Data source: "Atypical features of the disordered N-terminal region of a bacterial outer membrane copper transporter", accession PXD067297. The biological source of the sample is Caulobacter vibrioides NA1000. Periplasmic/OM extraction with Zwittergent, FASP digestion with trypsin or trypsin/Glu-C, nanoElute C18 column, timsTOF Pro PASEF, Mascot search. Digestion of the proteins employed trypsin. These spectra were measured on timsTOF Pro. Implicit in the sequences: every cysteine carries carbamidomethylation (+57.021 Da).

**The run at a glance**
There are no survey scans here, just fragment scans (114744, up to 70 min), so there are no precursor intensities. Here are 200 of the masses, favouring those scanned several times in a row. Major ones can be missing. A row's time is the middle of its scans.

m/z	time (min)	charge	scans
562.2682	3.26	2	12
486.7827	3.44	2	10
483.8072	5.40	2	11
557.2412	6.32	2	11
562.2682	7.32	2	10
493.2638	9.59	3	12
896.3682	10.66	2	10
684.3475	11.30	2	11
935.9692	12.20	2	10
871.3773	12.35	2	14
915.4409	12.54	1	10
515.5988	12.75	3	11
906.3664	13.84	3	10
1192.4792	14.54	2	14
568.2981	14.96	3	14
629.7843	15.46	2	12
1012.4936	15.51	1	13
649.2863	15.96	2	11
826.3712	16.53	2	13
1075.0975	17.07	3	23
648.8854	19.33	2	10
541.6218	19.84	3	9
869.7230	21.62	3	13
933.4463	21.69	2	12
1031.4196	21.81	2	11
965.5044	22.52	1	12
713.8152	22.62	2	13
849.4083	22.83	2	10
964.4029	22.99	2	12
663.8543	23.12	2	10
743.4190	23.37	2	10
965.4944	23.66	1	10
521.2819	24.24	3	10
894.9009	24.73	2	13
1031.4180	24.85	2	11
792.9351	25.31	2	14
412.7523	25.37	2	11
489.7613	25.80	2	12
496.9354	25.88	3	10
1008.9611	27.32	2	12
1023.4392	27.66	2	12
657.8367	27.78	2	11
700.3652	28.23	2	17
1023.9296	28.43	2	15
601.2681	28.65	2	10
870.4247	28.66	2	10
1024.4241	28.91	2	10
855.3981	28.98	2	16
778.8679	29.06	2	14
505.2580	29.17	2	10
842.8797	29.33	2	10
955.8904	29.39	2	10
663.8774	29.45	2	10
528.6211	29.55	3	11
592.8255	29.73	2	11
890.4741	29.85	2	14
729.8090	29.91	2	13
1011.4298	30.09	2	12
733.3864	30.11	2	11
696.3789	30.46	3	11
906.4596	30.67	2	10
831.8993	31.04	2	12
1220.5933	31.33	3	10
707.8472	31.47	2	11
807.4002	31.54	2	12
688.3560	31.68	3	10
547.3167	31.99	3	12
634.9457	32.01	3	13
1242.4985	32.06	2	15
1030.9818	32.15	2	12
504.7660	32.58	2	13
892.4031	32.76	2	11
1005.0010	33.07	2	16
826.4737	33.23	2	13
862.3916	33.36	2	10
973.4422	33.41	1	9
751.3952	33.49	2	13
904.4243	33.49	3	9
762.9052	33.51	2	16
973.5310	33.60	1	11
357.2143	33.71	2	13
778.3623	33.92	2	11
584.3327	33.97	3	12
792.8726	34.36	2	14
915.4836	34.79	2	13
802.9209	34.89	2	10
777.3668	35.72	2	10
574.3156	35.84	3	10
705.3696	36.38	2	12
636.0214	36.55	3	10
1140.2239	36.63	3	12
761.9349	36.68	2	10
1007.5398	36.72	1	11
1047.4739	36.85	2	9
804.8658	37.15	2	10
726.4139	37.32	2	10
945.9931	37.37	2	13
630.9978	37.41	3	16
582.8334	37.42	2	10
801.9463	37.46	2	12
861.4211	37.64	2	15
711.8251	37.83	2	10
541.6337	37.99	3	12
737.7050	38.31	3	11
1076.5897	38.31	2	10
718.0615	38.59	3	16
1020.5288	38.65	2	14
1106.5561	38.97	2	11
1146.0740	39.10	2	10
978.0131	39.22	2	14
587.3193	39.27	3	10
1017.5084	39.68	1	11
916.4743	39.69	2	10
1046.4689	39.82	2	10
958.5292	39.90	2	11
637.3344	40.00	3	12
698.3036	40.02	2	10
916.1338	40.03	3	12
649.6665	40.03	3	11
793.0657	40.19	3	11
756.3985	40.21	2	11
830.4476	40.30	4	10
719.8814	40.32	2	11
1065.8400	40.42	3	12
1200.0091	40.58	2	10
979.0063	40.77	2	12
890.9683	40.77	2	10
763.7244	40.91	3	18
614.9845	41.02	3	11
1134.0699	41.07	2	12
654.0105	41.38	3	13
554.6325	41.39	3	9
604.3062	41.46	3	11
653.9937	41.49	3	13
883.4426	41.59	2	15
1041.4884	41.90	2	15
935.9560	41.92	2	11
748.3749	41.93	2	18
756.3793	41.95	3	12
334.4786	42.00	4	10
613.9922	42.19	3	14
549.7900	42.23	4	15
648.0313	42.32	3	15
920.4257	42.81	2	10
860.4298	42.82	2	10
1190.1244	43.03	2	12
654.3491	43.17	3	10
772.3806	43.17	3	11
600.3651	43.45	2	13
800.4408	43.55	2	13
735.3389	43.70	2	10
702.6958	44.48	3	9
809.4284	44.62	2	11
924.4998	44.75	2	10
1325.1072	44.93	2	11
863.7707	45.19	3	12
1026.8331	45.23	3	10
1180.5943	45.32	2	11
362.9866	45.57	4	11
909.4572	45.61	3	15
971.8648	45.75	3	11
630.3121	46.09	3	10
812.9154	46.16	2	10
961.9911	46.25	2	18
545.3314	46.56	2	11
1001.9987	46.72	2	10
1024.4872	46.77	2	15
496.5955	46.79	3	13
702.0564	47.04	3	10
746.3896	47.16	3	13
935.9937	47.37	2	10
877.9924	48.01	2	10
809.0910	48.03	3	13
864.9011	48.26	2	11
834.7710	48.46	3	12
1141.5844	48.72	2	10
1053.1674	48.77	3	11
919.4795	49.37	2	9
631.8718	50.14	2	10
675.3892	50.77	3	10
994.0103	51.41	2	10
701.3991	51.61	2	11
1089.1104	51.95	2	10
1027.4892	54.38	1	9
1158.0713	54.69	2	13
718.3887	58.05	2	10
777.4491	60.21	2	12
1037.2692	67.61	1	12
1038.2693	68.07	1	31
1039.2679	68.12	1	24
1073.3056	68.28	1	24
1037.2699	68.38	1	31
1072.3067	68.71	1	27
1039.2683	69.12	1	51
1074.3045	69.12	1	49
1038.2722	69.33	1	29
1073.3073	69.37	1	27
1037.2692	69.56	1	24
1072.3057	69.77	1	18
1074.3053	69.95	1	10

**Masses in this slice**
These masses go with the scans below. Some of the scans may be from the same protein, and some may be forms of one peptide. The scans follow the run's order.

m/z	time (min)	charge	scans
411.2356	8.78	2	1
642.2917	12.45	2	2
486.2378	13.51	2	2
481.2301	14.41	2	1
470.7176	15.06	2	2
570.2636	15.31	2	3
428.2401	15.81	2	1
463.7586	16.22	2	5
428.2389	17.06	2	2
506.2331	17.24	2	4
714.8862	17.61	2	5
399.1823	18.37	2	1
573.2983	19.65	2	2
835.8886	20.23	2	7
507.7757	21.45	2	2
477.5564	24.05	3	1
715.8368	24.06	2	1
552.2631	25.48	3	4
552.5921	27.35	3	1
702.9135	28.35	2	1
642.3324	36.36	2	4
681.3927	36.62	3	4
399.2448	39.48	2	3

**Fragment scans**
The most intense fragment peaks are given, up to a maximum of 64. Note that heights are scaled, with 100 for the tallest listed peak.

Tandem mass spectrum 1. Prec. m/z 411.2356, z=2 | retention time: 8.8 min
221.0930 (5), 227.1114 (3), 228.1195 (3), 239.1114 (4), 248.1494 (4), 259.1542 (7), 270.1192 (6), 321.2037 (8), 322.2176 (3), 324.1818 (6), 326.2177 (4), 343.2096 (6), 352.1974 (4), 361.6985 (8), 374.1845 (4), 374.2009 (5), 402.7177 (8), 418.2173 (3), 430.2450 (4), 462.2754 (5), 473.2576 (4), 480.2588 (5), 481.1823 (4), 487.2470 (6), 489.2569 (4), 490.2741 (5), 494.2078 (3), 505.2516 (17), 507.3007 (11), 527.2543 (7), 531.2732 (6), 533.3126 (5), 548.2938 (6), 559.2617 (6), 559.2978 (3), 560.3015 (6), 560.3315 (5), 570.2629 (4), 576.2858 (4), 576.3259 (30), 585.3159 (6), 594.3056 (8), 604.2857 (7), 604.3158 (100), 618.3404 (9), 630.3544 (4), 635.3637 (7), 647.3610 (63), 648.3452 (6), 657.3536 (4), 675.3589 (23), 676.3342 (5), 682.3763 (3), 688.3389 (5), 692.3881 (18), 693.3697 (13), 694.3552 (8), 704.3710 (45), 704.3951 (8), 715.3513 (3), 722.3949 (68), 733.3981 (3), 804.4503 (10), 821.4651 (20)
Sequence: VSRFNAK (confidence 99%)
From: Large ribosomal subunit protein bL31 (rpmE, B8H4M5)
Peak assignments:
- b3+, 343.2096
- y6++, 361.6985
- precursor-NH3++, 402.7177
- internal RFN, 418.2173
- internal RFNA, 489.2569
- b4+, 490.2741
- internal SRFN, 505.2516
- a5+, 576.3259
- b5+, 604.3158
- y5-NH3+, 618.3404
- y5+, 635.3637
- a6+, 647.3610
- b6-H2O+, 657.3536
- b6+, 675.3589
- y6+, 722.3949
- precursor+, 821.4651

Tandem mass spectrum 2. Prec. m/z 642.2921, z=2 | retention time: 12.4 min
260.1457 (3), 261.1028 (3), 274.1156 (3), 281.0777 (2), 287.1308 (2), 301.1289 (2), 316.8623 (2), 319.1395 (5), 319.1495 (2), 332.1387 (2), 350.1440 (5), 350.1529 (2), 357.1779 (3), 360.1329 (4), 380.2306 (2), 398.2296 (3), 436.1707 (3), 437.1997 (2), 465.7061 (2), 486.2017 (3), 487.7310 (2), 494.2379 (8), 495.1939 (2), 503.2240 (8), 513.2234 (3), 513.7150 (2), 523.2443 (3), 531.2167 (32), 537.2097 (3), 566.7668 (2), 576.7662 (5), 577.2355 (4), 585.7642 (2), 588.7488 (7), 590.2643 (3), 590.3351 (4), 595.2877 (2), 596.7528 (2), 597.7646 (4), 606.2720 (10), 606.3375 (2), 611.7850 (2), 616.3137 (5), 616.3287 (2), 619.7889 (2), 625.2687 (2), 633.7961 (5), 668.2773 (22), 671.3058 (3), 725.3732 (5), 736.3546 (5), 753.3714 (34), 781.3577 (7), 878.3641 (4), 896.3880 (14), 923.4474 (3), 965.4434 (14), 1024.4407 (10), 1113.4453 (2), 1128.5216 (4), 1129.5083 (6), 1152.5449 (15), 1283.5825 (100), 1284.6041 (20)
Sequence: MKQDIHPDYH (confidence 99%)
From: Large ribosomal subunit protein bL31 (rpmE, B8H4M5)
Peak assignments:
- b2+, 260.1457
- y2-H2O+, 301.1289
- y2+, 319.1395
- internal HPD, 350.1440
- internal QDI, 357.1779
- b4-NH3+, 486.2017
- internal QDIH, 494.2379
- b4+, 503.2240
- y4+, 531.2167
- y9++, 576.7662
- b5+, 616.3137
- y5+, 668.2773
- a6+, 725.3732
- b6-NH3+, 736.3546
- b6+, 753.3714
- y6+, 781.3577
- y7-H2O+, 878.3641
- y7+, 896.3880
- b8+, 965.4434
- y8+, 1024.4407
- b9+, 1128.5216
- y9+, 1152.5449
- precursor+, 1283.5825

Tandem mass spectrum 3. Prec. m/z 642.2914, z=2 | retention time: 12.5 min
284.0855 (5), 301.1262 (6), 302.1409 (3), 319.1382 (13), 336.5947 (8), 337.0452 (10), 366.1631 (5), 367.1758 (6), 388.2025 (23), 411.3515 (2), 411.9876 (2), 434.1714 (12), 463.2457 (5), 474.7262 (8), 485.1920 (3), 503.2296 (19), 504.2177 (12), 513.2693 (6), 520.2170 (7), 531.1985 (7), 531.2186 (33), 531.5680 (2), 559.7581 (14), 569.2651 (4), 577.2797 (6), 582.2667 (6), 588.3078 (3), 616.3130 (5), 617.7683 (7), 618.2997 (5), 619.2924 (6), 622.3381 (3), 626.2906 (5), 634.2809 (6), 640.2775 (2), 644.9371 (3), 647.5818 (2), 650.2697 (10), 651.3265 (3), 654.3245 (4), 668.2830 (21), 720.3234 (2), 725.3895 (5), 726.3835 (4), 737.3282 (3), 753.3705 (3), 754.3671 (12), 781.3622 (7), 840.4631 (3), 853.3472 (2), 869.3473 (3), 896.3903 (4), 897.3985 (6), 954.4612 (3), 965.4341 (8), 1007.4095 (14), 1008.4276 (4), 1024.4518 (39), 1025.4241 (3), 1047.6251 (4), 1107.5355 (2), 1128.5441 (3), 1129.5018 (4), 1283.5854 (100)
The same precursor as scan 2 and at about the same time. Recurring here: that scan's b5+, b6+, y2+, y4+, y5+, y6+, y7+ and y8+.
Sequence: MKQDIHPDYH (confidence 99%)
From: Large ribosomal subunit protein bL31 (rpmE, B8H4M5)
Peak assignments:
- y2+, 319.1382
- b3+, 388.2025
- y3+, 434.1714
- b4+, 503.2296
- y8-NH3++, 504.2177
- y4+, 531.2186
- b5+, 616.3130
- y5-H2O+, 650.2697
- y5+, 668.2830
- b6+, 753.3705
- y6+, 781.3622
- y7+, 896.3903
- y8-NH3+, 1007.4095
- y8+, 1024.4518
- precursor+, 1283.5854

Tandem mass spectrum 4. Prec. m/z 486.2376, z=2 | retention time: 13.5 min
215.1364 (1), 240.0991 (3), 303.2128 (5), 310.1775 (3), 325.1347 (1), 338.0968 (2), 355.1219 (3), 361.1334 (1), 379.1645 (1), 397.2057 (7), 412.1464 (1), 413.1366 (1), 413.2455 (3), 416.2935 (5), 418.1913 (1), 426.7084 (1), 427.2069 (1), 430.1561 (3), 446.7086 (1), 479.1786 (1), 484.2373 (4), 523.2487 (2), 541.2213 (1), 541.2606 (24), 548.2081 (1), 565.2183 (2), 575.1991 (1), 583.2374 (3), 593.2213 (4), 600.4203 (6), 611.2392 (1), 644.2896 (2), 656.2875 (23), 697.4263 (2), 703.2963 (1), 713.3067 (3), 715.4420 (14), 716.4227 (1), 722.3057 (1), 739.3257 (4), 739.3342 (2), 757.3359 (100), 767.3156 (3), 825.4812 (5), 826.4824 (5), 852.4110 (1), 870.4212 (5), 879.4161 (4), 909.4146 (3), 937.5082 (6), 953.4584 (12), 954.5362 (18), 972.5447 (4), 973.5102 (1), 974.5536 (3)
Sequence: TLTDGSSYK (confidence 99%)
From: Large ribosomal subunit protein bL31 (rpmE, B8H4M5)
Peak assignments:
- b2+, 215.1364
- y2+, 310.1775
- internal TDGS, 361.1334
- y7++, 379.1645
- y3+, 397.2057
- y8-H2O++, 426.7084
- y8-NH3++, 427.2069
- y4+, 484.2373
- y5-H2O+, 523.2487
- y5+, 541.2606
- b7-H2O+, 644.2896
- y6+, 656.2875
- y7-H2O+, 739.3257
- y7+, 757.3359
- y8-H2O+, 852.4110
- y8+, 870.4212

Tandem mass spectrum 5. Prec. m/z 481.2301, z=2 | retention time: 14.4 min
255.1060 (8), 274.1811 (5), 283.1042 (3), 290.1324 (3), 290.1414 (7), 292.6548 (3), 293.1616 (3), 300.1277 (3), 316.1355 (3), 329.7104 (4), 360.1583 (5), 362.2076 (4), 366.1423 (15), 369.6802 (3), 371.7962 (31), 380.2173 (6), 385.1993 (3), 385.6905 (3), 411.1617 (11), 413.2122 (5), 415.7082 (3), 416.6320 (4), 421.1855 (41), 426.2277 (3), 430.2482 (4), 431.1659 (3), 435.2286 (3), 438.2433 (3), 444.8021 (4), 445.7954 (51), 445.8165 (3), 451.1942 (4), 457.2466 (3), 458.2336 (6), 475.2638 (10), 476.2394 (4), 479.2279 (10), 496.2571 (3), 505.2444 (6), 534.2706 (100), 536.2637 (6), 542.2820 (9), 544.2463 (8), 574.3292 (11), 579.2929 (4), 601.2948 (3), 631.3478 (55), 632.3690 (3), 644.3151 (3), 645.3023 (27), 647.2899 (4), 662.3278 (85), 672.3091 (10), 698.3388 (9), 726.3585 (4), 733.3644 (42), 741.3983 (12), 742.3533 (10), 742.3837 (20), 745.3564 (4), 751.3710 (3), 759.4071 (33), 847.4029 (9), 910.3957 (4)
Sequence: GGNAQLMDR (confidence 99%)
From: Large ribosomal subunit protein bL31 (rpmE, B8H4M5)
Peak assignments:
- b4-NH3+, 283.1042
- y2+, 290.1414
- b4+, 300.1277
- internal LMD, 360.1583
- b5-NH3+, 411.1617
- y3+, 421.1855
- y4+, 534.2706
- y5-H2O+, 644.3151
- y5-NH3+, 645.3023
- y5+, 662.3278
- b7+, 672.3091
- y6+, 733.3644
- y7+, 847.4029

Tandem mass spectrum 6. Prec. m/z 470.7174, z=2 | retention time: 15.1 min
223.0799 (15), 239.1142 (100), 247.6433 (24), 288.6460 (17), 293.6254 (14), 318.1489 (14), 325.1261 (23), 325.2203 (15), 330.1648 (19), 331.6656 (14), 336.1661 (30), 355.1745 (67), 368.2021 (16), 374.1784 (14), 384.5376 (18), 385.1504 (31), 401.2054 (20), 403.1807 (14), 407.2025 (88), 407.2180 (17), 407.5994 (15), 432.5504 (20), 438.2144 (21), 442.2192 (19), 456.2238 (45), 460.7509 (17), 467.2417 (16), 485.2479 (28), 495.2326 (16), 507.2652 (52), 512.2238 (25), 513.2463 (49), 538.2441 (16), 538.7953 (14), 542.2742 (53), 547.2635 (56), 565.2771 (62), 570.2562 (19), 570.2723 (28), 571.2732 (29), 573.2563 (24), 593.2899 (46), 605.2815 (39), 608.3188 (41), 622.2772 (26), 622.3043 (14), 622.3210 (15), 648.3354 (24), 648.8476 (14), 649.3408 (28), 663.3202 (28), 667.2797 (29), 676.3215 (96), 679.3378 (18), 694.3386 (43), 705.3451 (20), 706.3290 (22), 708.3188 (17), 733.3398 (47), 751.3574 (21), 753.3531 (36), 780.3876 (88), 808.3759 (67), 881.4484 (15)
Sequence: THPAWTGGN (confidence 99%)
From: Large ribosomal subunit protein bL31 (rpmE, B8H4M5)
Peak assignments:
- b2+, 239.1142
- b3+, 336.1661
- internal PAW, 355.1745
- b4+, 407.2025
- internal PAWT, 456.2238
- internal PAWTG, 513.2463
- internal PAWTGG, 570.2723
- b5+, 593.2899
- b6-H2O+, 676.3215
- b6+, 694.3386
- b7-H2O+, 733.3398
- b7+, 751.3574
- b8+, 808.3759

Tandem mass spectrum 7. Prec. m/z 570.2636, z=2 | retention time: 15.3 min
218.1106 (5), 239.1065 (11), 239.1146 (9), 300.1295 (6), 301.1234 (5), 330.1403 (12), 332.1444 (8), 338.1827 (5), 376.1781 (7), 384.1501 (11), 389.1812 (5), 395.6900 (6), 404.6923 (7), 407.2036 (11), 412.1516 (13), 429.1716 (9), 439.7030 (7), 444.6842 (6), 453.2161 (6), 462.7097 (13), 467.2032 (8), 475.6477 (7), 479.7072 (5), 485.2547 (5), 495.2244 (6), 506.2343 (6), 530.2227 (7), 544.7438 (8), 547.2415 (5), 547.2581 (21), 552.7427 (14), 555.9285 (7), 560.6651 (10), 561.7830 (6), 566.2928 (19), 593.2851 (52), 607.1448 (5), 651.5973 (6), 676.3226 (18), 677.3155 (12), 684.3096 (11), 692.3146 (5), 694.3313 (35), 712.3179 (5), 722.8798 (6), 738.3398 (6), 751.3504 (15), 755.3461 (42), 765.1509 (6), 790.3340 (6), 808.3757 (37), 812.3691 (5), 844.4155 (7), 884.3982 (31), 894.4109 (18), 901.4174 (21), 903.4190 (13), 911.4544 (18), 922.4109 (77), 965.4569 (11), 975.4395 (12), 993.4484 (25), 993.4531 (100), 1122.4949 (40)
Against scan 6, the neutral mass is about 199.09 Da heavier. The peaks in common include scan 6's b2+, b4+, b5+, b6+, b7+ and b8+.
Sequence: THPAWTGGNAQ (confidence 99%)
From: Large ribosomal subunit protein bL31 (rpmE, B8H4M5)
Peak assignments:
- y2+, 218.1106
- b2+, 239.1146
- internal GGNA, 300.1295
- internal TGGN, 330.1403
- b7++, 376.1781
- y4+, 389.1812
- b8-H2O++, 395.6900
- b8++, 404.6923
- b4+, 407.2036
- y5-NH3+, 429.1716
- y6-NH3+, 530.2227
- y6+, 547.2415
- b5+, 593.2851
- b6-H2O+, 676.3226
- b6+, 694.3313
- b7+, 751.3504
- b8+, 808.3757
- y9-NH3+, 884.3982
- y9+, 901.4174
- b9+, 922.4109
- a10+, 965.4569
- b10-H2O+, 975.4395
- b10+, 993.4531

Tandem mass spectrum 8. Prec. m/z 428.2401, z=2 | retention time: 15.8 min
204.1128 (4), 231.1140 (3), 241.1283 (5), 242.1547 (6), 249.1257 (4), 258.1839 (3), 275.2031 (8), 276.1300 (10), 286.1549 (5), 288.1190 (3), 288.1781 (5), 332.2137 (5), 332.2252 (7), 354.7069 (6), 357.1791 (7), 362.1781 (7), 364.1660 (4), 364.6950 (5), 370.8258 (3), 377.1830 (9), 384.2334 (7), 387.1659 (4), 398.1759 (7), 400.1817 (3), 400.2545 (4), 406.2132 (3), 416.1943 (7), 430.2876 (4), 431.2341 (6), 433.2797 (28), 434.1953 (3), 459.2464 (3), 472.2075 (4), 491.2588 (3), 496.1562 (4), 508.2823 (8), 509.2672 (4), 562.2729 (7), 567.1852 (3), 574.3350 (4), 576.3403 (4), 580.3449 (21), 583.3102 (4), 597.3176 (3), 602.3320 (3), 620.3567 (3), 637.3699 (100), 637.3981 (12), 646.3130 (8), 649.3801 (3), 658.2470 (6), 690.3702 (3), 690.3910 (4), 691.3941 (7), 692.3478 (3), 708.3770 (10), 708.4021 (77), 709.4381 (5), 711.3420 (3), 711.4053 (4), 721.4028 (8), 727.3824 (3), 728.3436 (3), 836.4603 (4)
Sequence: FAGFTGKK (confidence 99%)
From: Large ribosomal subunit protein bL31 (rpmE, B8H4M5)
Peak assignments:
- y2-NH3+, 258.1839
- y2+, 275.2031
- b3+, 276.1300
- y3+, 332.2252
- y7++, 354.7069
- internal AGFT, 377.1830
- y4+, 433.2797
- y5+, 580.3449
- y6+, 637.3699
- y7-H2O+, 690.3910
- b7-NH3+, 692.3478
- y7+, 708.4021

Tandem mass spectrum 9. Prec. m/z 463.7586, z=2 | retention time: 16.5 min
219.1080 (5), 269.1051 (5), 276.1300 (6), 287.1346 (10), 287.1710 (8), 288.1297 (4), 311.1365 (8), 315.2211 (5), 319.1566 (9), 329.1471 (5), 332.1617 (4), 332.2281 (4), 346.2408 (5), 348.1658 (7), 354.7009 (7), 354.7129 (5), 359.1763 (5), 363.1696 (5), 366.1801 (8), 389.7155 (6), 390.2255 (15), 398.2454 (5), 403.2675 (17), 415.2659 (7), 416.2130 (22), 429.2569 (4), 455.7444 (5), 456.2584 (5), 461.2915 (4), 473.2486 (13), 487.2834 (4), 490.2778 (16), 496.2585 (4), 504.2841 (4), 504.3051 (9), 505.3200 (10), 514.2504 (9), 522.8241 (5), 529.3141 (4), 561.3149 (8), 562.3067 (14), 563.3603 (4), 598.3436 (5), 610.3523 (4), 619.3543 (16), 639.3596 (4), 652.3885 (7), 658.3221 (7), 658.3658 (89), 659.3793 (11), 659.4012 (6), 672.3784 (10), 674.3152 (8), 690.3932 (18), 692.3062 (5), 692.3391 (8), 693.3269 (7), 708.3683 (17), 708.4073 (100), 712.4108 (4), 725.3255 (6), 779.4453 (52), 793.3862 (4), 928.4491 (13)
Relative to scan 8, the neutral mass is about 71.04 Da heavier. Shared peaks include that scan's b3+. Moved by the same mass: that scan's y2+ to 346.2408 (y3+ here), y3+ to 403.2675 (y4+ here), y4+ to 504.3051 (y5+ here), y6+ to 708.4073 (y7+ here), y7+ to 779.4453 (y8+ here).
Sequence: FAGFTGKKA (confidence 99%)
From: Large ribosomal subunit protein bL31 (rpmE, B8H4M5)
Peak assignments:
- b3+, 276.1300
- internal TGK, 287.1710
- y3+, 346.2408
- y7++, 354.7009
- y8++, 390.2255
- y4+, 403.2675
- internal TGKK, 415.2659
- y5-NH3+, 487.2834
- y5+, 504.3051
- y7-H2O+, 690.3932
- b7-NH3+, 692.3391
- y7+, 708.4073
- y8+, 779.4453

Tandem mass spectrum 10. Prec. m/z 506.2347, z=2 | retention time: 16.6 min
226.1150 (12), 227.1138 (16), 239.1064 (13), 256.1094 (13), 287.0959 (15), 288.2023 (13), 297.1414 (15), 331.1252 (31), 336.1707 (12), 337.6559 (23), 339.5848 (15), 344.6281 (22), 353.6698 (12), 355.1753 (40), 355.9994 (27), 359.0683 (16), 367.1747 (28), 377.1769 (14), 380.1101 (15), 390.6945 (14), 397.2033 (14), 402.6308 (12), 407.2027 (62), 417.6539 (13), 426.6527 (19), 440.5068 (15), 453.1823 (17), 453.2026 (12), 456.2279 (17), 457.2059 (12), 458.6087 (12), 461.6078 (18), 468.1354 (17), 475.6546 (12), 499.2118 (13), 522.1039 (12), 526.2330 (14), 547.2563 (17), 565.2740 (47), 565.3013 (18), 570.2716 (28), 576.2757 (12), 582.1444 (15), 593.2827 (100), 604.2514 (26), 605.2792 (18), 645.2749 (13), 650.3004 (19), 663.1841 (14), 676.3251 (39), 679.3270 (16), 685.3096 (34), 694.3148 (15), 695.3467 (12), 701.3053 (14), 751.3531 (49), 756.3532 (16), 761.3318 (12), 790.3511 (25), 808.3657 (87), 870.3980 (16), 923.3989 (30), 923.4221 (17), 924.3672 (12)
Compared with scan 6, the neutral mass is about 71.03 Da heavier. Recurring here: scan 6's b3+, b4+, b5+, b7+ and b8+.
Sequence: THPAWTGGNA (confidence 95%)
From: Large ribosomal subunit protein bL31 (rpmE, B8H4M5)
Peak assignments:
- b5++, 297.1414
- b3+, 336.1707
- internal PAW, 355.1753
- b7-H2O++, 367.1747
- b4+, 407.2027
- b9-NH3++, 453.2026
- b5+, 593.2827
- y6+, 605.2792
- b6-H2O+, 676.3251
- b7+, 751.3531
- b8-H2O+, 790.3511
- b8+, 808.3657

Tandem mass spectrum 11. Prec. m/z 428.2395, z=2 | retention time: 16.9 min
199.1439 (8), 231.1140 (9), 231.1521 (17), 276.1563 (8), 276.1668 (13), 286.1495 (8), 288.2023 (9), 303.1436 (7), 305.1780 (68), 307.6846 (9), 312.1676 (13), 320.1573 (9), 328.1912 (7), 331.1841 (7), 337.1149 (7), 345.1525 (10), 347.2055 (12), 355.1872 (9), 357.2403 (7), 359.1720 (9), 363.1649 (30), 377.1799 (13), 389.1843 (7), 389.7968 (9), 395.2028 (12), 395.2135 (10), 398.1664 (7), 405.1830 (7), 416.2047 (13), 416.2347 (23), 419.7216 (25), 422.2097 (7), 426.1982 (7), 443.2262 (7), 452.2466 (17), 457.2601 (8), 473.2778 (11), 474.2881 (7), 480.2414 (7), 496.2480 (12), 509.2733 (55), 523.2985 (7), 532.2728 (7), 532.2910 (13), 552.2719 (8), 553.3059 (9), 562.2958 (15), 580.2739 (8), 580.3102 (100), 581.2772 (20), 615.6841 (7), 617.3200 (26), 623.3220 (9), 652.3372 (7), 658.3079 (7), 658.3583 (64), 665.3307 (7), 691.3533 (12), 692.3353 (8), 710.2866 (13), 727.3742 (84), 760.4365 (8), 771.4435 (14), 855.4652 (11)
Sequence: KFAGFTGK (confidence 99%)
From: Large ribosomal subunit protein bL31 (rpmE, B8H4M5)
Peak assignments:
- b5++, 276.1563
- b2+, 276.1668
- y3+, 305.1780
- b3+, 347.2055
- b7++, 355.1872
- internal GFTG, 363.1649
- internal AGFT, 377.1799
- precursor-NH3++, 419.7216
- y4+, 452.2466
- y5+, 509.2733
- y6-H2O+, 562.2958
- y6+, 580.3102
- b6+, 652.3372
- b7-H2O+, 691.3533
- b7-NH3+, 692.3353
- y7+, 727.3742
- precursor+, 855.4652

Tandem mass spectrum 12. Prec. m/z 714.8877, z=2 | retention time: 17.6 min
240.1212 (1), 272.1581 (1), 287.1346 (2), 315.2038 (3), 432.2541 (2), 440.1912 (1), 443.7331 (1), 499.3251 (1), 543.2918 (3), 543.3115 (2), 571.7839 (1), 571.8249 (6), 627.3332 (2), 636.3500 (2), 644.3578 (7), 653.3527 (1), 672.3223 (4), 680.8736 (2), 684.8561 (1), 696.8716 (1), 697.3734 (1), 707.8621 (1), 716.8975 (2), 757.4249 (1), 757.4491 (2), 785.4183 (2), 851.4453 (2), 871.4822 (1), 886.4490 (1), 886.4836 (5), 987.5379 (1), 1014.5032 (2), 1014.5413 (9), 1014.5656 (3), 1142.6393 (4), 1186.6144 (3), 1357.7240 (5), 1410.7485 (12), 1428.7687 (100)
Sequence: ASQKQEITVEAPK (confidence 99%)
From: Sec-independent protein translocase protein TatB (tatB, B8GX56)
Peak assignments:
- b3+, 287.1346
- y3+, 315.2038
- b8++, 443.7331
- b5+, 543.2918
- y5+, 543.3115
- y10++, 571.8249
- y6-NH3+, 627.3332
- y6+, 644.3578
- b6+, 672.3223
- y7+, 757.4491
- b7+, 785.4183
- b8+, 886.4490
- y8+, 886.4836
- y9+, 1014.5413
- y10+, 1142.6393
- y12+, 1357.7240
- precursor+, 1428.7687

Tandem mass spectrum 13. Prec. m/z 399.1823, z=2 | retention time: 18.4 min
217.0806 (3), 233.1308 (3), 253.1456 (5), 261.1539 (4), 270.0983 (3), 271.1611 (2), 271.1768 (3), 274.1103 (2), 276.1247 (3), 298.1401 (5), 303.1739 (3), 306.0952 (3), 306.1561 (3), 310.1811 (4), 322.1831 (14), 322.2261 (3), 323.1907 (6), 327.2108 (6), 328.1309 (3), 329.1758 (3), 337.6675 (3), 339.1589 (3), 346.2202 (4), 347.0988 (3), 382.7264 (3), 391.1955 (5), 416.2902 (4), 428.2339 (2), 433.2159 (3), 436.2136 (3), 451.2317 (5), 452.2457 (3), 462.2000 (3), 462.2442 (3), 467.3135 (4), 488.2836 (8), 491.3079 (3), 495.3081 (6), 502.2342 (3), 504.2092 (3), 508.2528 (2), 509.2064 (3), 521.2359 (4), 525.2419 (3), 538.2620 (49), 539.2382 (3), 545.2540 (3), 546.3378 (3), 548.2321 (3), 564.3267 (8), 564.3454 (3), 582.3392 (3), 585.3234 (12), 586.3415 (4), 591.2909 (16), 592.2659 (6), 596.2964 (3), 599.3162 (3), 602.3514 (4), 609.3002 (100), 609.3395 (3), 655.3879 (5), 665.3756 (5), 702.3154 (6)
Sequence: GMASEFR (confidence 95%)
From: Sec-independent protein translocase protein TatB (tatB, B8GX56)
Peak assignments:
- internal SE, 217.0806
- y2+, 322.1831
- y3-H2O+, 433.2159
- y3+, 451.2317
- y4-NH3+, 521.2359
- y4+, 538.2620
- y5-H2O+, 591.2909
- y5-NH3+, 592.2659
- y5+, 609.3002

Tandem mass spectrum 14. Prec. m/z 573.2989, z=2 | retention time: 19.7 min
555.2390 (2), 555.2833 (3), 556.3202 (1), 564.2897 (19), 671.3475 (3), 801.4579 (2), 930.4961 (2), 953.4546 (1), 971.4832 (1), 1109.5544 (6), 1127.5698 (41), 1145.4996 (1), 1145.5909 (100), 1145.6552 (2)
Sequence: QSELDELRR (confidence 90%)
From: Sec-independent protein translocase protein TatB (tatB, B8GX56)
Peak assignments:
- b5-H2O+, 555.2390
- y4-NH3+, 556.3202
- precursor-H2O++, 564.2897
- y5-NH3+, 671.3475
- y6+, 801.4579
- y7+, 930.4961
- b8-H2O+, 953.4546
- b8+, 971.4832
- precursor+, 1145.5909

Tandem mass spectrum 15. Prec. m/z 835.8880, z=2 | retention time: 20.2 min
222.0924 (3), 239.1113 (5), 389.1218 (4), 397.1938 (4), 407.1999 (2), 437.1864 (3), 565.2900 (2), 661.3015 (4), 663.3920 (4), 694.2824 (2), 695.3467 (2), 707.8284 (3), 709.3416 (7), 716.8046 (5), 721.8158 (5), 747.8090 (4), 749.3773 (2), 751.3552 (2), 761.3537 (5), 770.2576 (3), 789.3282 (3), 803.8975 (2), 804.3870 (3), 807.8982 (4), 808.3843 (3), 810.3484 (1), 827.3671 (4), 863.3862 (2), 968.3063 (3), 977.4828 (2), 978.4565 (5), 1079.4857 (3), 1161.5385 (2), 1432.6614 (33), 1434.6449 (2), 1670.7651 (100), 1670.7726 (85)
Relative to scan 7, this peptide measures about 531.25 Da heavier. The peaks in common include that scan's b2+, b4+, b7+ and b8+. Shifted by that mass: scan 7's y9+ to 1432.6614 (y13+ here).
Sequence: THPAWTGGNAQLM[Oxidation]DR (confidence 90%)
From: Large ribosomal subunit protein bL31 (rpmE, B8H4M5)
Peak assignments:
- b2+, 239.1113
- b4+, 407.1999
- y3+, 437.1864
- y5-NH3+, 661.3015
- y13-H2O++, 707.8284
- b7+, 751.3552
- b8+, 808.3843
- precursor-NH3++, 827.3671
- y13+, 1432.6614
- precursor+, 1670.7726

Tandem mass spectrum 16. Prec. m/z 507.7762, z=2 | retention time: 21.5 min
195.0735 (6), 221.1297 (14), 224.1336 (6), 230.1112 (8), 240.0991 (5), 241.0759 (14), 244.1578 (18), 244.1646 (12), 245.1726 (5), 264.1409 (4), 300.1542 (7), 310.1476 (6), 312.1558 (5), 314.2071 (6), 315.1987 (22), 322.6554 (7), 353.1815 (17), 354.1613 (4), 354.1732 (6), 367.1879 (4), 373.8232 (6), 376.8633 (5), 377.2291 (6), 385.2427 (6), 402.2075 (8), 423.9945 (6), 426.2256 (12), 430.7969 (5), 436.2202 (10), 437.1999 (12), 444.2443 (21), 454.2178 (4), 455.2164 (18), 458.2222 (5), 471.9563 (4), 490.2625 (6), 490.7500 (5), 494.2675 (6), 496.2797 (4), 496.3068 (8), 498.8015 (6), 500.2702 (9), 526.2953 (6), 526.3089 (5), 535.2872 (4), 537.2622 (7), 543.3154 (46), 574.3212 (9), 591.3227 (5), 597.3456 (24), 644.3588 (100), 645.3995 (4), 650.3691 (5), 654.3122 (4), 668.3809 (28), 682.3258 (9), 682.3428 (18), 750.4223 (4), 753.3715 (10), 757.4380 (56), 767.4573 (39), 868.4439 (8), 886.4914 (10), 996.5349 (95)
Compared with scan 12, the neutral mass is about 414.22 Da lighter. Shared peaks include scan 12's y3+, y5+, y6+, y7+ and y8+.
Sequence: QEITVEAPK (confidence 99%)
From: Sec-independent protein translocase protein TatB (tatB, B8GX56)
Peak assignments:
- a2+, 230.1112
- b2-H2O+, 240.0991
- y2+, 244.1646
- internal VEA, 300.1542
- internal ITV, 314.2071
- y3+, 315.1987
- b3-H2O+, 353.1815
- b3-NH3+, 354.1613
- y4+, 444.2443
- b4-NH3+, 455.2164
- y5-NH3+, 526.2953
- y5+, 543.3154
- y6+, 644.3588
- b6-H2O+, 682.3428
- b7-H2O+, 753.3715
- y7+, 757.4380
- b8+, 868.4439
- y8+, 886.4914

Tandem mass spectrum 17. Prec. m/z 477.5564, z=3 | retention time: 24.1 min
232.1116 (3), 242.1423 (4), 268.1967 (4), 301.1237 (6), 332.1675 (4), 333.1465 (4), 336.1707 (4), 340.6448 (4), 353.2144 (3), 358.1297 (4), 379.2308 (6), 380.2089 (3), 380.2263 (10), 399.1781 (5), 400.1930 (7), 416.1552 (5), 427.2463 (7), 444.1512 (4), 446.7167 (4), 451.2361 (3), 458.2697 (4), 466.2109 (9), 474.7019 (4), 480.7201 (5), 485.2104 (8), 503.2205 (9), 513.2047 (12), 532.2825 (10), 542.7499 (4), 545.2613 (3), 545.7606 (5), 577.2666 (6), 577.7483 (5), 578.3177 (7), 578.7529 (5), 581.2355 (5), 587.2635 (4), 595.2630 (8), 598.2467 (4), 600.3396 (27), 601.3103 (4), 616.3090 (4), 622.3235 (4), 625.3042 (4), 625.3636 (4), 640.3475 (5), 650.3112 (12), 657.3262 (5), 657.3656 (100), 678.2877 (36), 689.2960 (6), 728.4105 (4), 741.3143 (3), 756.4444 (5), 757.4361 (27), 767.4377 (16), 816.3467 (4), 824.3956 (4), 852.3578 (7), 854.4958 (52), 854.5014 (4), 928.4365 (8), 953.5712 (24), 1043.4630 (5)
Compared with scan 2, the neutral mass is about 147.08 Da heavier. Shared peaks include that scan's b4+ and b5+. Moved by the same mass, divided by the ion's charge: that scan's y2+ to 466.2109 (y3+ here), y4+ to 678.2877 (y5+ here), y6+ to 928.4365 (y7+ here), y7+ to 1043.4630 (y8+ here), y9++ to 650.3112 (y10++ here).
Sequence: MKQDIHPDYHF (confidence 99%)
From: Large ribosomal subunit protein bL31 (rpmE, B8H4M5)
Peak assignments:
- y6-H2O++, 399.1781
- y3+, 466.2109
- b4-H2O+, 485.2104
- b4+, 503.2205
- y9-H2O++, 577.2666
- y9-NH3++, 577.7483
- y4+, 581.2355
- b5+, 616.3090
- y10++, 650.3112
- y5+, 678.2877
- y7+, 928.4365
- y8+, 1043.4630

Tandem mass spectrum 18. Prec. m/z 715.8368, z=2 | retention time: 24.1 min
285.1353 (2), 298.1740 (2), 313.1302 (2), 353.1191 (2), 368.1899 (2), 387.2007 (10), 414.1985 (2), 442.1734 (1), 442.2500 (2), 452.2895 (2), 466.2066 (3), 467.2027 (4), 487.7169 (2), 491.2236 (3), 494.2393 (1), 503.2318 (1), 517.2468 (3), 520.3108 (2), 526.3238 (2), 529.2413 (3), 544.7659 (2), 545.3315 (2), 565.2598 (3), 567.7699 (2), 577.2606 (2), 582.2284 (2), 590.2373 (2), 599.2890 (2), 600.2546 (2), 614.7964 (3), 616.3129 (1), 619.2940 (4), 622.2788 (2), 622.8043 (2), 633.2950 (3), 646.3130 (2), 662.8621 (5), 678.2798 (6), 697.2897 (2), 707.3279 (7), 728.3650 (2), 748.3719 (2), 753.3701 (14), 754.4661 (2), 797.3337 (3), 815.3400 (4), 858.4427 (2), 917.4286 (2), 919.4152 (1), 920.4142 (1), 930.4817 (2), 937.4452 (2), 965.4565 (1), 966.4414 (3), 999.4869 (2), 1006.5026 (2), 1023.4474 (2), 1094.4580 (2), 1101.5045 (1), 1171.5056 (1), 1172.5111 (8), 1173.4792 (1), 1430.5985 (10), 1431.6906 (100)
The same neutral mass as scan 17, at another charge and at about the same time. The peaks in common include scan 17's b4+, b5+, y3+ and y5+.
Sequence: MKQDIHPDYHF (confidence 90%)
From: Large ribosomal subunit protein bL31 (rpmE, B8H4M5)
Peak assignments:
- y2-H2O+, 285.1353
- b6-H2O++, 368.1899
- y3+, 466.2066
- b4+, 503.2318
- y9-H2O++, 577.2606
- b5-NH3+, 599.2890
- b5+, 616.3129
- b10++, 633.2950
- y5+, 678.2798
- precursor-NH3++, 707.3279
- b6+, 753.3701
- y6-H2O+, 797.3337
- y6+, 815.3400
- b8+, 965.4565
- y9+, 1171.5056

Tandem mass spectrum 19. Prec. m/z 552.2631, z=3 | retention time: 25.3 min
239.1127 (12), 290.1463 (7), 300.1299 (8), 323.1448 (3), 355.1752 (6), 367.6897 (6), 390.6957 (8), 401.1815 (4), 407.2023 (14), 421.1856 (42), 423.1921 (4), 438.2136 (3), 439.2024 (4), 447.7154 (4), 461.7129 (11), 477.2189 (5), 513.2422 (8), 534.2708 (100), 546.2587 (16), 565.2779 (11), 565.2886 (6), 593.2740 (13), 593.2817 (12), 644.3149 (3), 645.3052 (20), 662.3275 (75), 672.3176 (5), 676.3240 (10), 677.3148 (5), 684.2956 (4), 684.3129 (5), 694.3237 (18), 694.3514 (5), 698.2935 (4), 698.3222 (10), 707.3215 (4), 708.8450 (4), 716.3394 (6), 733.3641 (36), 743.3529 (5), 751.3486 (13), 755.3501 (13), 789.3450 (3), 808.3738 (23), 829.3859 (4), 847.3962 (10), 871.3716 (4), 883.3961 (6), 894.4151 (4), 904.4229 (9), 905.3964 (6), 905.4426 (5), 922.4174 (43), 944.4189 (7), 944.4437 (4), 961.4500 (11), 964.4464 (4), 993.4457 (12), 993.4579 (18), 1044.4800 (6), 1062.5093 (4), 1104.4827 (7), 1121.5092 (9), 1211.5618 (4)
Compared with scan 15, this peptide measures about 15.99 Da lighter. Recurring here: that scan's b2+, b4+, b7+ and b8+. Shifted by that mass: scan 15's y3+ to 421.1856.
Sequence: THPAWTGGNAQLMDR (confidence 99%)
From: Large ribosomal subunit protein bL31 (rpmE, B8H4M5)
Peak assignments:
- b2+, 239.1127
- y2+, 290.1463
- internal GGNA, 300.1299
- internal PAW, 355.1752
- b4+, 407.2023
- y3+, 421.1856
- b9++, 461.7129
- internal PAWTG, 513.2422
- y4+, 534.2708
- precursor-H2O+++, 546.2587
- a5+, 565.2886
- b5+, 593.2817
- y5-H2O+, 644.3149
- y5-NH3+, 645.3052
- y5+, 662.3275
- b6-H2O+, 676.3240
- b6+, 694.3237
- y13++, 708.8450
- y6-NH3+, 716.3394
- y6+, 733.3641
- b7+, 751.3486
- b8+, 808.3738
- y7-H2O+, 829.3859
- y7+, 847.3962
- a9+, 894.4151
- y8+, 904.4229
- b9-NH3+, 905.3964
- b9+, 922.4174
- y9-NH3+, 944.4189
- y9+, 961.4500
- b10+, 993.4579
- y10-H2O+, 1044.4800
- y10+, 1062.5093
- b11-NH3+, 1104.4827
- b11+, 1121.5092

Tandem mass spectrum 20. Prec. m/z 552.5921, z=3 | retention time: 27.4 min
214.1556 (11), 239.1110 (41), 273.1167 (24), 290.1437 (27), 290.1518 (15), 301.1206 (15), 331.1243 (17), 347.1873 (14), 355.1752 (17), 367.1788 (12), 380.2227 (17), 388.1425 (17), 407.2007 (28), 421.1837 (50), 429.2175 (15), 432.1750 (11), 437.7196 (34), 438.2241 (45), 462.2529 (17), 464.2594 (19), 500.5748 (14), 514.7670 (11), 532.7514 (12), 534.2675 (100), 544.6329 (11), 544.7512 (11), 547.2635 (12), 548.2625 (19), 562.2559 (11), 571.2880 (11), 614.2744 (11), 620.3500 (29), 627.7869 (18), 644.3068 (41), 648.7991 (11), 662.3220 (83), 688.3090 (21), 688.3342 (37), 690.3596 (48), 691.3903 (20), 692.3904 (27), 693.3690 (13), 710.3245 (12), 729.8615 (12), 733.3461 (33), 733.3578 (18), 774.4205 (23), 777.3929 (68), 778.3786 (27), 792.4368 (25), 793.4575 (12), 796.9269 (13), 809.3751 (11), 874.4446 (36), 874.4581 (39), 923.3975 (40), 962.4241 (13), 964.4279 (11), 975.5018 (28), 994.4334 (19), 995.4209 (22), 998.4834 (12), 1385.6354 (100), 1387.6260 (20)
Compared with scan 19, this peptide measures about 0.99 Da heavier. Shared peaks include that scan's b2+, b4+, y2+, y3+, y4+, y5+ and y6+. Moved by the same mass: that scan's b9+ to 923.3975, b10+ to 994.4334, y9+ to 962.4241.
Sequence: THPAWTGGN[Deamidated]AQLMDR (confidence 95%)
From: Large ribosomal subunit protein bL31 (rpmE, B8H4M5)
Peak assignments:
- b2+, 239.1110
- y2-NH3+, 273.1167
- y2+, 290.1437
- internal TGGN[Deamidated], 331.1243
- internal PAW, 355.1752
- b7-H2O++, 367.1788
- b4+, 407.2007
- y3+, 421.1837
- y4+, 534.2675
- y5-H2O+, 644.3068
- y5+, 662.3220
- b7-H2O+, 733.3461
- y6+, 733.3578
- b9+, 923.3975
- y9+, 962.4241
- b10+, 994.4334

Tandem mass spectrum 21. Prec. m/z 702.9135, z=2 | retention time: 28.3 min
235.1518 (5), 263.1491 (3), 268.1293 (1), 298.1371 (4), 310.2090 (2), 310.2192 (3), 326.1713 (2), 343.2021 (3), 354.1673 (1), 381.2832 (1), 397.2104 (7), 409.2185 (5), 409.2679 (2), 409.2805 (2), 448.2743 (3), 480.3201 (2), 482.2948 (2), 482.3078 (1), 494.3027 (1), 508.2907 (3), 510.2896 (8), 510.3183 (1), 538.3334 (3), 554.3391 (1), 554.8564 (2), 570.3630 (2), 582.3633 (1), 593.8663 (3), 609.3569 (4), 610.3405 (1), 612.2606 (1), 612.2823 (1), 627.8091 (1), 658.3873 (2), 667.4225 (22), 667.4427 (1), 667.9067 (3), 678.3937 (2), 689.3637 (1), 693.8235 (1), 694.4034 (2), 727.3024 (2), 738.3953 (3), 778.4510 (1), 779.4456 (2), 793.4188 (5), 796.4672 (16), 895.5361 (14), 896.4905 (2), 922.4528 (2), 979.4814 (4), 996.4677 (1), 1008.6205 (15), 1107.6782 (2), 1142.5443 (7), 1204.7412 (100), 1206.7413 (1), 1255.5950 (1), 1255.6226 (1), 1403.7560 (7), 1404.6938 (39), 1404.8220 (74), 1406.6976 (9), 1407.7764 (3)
Sequence: AEPVLVEPVKAPR (confidence 99%)
From: Sec-independent protein translocase protein TatB (tatB, B8GX56)
Peak assignments:
- b3+, 298.1371
- internal PVL, 310.2090
- internal EPV, 326.1713
- y3+, 343.2021
- b4+, 397.2104
- internal PVLV, 409.2805
- y8++, 448.2743
- a5+, 482.2948
- b5+, 510.2896
- y10++, 554.3391
- y5+, 570.3630
- y11-H2O++, 593.8663
- b6+, 609.3569
- y12-H2O++, 658.3873
- y6+, 667.4225
- precursor-NH3++, 694.4034
- b7+, 738.3953
- y7-H2O+, 778.4510
- y7-NH3+, 779.4456
- y7+, 796.4672
- y8+, 895.5361
- y9+, 1008.6205
- y10+, 1107.6782
- y11+, 1204.7412
- precursor+, 1404.8220

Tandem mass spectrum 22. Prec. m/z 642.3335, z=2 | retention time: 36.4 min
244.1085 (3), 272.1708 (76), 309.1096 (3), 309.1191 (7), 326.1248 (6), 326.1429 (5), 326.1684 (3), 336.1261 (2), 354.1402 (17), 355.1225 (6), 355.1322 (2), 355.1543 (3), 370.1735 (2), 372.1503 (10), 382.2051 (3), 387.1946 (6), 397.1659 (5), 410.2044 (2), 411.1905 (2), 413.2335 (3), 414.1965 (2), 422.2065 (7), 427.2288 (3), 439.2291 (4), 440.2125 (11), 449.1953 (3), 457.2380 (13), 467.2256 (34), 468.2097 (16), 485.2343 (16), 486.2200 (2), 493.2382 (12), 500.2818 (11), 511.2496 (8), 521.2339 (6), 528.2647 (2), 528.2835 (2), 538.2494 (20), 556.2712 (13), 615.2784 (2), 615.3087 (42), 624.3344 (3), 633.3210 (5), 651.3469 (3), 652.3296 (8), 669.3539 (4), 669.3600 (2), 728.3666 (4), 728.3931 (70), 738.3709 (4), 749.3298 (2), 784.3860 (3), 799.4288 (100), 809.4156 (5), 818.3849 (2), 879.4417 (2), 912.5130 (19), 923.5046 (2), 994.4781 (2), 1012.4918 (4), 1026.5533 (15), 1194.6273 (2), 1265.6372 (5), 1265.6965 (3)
Sequence: EGANLALDIDPR (confidence 99%)
From: Large ribosomal subunit protein bL31 (rpmE, B8H4M5)
Peak assignments:
- y2+, 272.1708
- internal IDP, 326.1684
- b4-H2O+, 354.1402
- b4-NH3+, 355.1225
- y3-NH3+, 370.1735
- b4+, 372.1503
- y3+, 387.1946
- a5+, 457.2380
- b5-H2O+, 467.2256
- b5-NH3+, 468.2097
- b5+, 485.2343
- y4+, 500.2818
- b6+, 556.2712
- y5+, 615.3087
- precursor-H2O++, 633.3210
- b7-H2O+, 651.3469
- b7-NH3+, 652.3296
- b7+, 669.3539
- y6+, 728.3931
- b8+, 784.3860
- y7+, 799.4288
- y8+, 912.5130
- b10-H2O+, 994.4781
- b10+, 1012.4918
- y9+, 1026.5533

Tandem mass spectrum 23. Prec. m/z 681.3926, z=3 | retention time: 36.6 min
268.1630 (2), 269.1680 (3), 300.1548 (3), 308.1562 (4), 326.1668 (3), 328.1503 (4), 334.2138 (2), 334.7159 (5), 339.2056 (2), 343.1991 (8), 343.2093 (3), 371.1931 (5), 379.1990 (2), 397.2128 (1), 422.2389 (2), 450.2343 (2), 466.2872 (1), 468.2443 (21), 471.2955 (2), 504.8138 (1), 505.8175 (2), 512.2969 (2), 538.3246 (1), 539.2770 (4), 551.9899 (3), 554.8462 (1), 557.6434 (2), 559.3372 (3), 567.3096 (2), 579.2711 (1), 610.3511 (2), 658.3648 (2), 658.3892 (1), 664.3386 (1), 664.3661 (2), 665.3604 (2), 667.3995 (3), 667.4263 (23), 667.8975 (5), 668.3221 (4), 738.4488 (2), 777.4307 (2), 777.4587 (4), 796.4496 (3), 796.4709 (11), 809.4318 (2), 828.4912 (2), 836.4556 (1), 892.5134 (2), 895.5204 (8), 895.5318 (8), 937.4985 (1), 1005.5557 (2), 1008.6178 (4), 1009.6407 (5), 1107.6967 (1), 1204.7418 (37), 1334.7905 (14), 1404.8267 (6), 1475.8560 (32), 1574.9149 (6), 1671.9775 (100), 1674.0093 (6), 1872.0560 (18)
Relative to scan 21, this peptide measures about 637.34 Da heavier. Recurring here: that scan's y3+, y6+, y7+, y8+, y9+, y10+ and y11+.
Sequence: AVAEPVAAEPVLVEPVKAPR (confidence 99%)
From: Sec-independent protein translocase protein TatB (tatB, B8GX56)
Peak assignments:
- internal PVA, 268.1630
- internal VAE, 300.1548
- y6++, 334.2138
- a4+, 343.1991
- y3+, 343.2093
- b4+, 371.1931
- b5-H2O+, 450.2343
- b5+, 468.2443
- y4+, 471.2955
- y9++, 504.8138
- internal PVLVE, 538.3246
- b6+, 567.3096
- y12-H2O++, 658.3892
- y12++, 667.3995
- y6+, 667.4263
- y7+, 796.4709
- y17-NH3++, 892.5134
- y8+, 895.5318
- y9+, 1008.6178
- y10+, 1107.6967
- y11+, 1204.7418
- y13+, 1404.8267
- y14+, 1475.8560
- y15+, 1574.9149
- y16+, 1671.9775
- y18+, 1872.0560

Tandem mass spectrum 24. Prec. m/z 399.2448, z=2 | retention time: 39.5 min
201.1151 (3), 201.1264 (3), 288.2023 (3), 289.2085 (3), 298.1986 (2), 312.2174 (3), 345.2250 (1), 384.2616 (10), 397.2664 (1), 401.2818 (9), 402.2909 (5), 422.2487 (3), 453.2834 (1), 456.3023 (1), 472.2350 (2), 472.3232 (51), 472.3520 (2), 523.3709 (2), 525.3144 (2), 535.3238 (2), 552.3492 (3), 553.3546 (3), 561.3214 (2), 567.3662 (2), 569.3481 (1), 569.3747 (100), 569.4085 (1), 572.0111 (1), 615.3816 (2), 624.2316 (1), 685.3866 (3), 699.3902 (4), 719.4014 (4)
Sequence: DLPALLR (confidence 65%); else DLPALIR (confidence 30%)
From: Sec-independent protein translocase protein TatB (tatB, B8GX56)
Peak assignments for the first candidate:
- a2+, 201.1264
- y2+, 288.2023
- y3-NH3+, 384.2616
- y3+, 401.2818
- y4+, 472.3232
- y5-NH3+, 552.3492
- y5+, 569.3747

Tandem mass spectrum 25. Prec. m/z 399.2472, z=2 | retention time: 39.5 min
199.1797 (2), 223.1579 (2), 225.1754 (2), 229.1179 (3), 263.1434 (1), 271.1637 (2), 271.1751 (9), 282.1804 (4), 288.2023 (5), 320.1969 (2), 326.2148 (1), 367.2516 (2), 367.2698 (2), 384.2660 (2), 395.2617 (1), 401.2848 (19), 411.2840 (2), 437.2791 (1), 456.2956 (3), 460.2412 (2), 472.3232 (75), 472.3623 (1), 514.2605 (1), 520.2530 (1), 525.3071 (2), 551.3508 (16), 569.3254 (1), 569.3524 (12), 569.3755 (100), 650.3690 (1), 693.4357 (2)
Sequence: DLPALLR (confidence 65%); else DLPALIR (confidence 30%)
From: Sec-independent protein translocase protein TatB (tatB, B8GX56)
Peak assignments for the first candidate:
- b2+, 229.1179
- y2-NH3+, 271.1751
- internal LPA, 282.1804
- y2+, 288.2023
- internal LPAL, 395.2617
- y3+, 401.2848
- y4+, 472.3232
- y5+, 569.3755

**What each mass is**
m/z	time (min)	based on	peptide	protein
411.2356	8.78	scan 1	VSRFNAK	rpmE
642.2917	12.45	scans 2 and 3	MKQDIHPDYH	rpmE
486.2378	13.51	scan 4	TLTDGSSYK	rpmE
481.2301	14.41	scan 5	GGNAQLMDR	rpmE
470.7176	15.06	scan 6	THPAWTGGN	rpmE
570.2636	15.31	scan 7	THPAWTGGNAQ	rpmE
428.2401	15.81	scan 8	FAGFTGKK	rpmE
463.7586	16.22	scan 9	FAGFTGKKA	rpmE
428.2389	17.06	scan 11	KFAGFTGK	rpmE
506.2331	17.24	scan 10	THPAWTGGNA	rpmE
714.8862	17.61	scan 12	ASQKQEITVEAPK	tatB
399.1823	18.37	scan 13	GMASEFR	tatB
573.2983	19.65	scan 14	QSELDELRR	tatB
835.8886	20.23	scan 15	THPAWTGGNAQLM[Oxidation]DR	rpmE
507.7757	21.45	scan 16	QEITVEAPK	tatB
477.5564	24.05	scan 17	MKQDIHPDYHF	rpmE
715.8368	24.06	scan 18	MKQDIHPDYHF	rpmE
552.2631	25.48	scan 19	THPAWTGGNAQLMDR	rpmE
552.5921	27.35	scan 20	THPAWTGGN[Deamidated]AQLMDR	rpmE
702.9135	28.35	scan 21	AEPVLVEPVKAPR	tatB
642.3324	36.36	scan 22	EGANLALDIDPR	rpmE
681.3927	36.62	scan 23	AVAEPVAAEPVLVEPVKAPR	tatB
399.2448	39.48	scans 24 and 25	DLPALLR (I or L uncertain)	tatB

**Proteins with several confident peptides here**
- Scans 1, 2, 3, 4, 5, 6, 7, 8, 9, 10, 11, 15, 17, 18, 19, 20 and 22: 13 peptides of Large ribosomal subunit protein bL31 (rpmE, B8H4M5). These scans cover residues 1-11, 15-23, 31-57 and 61-76 of its 76 residues.
- Scans 12, 13, 14, 16, 21, 23, 24 and 25: 7 peptides of Sec-independent protein translocase protein TatB (tatB, B8GX56). These scans cover residues 25-31, 42-48, 57-65, 144-163 and 166-178 of its 200 residues.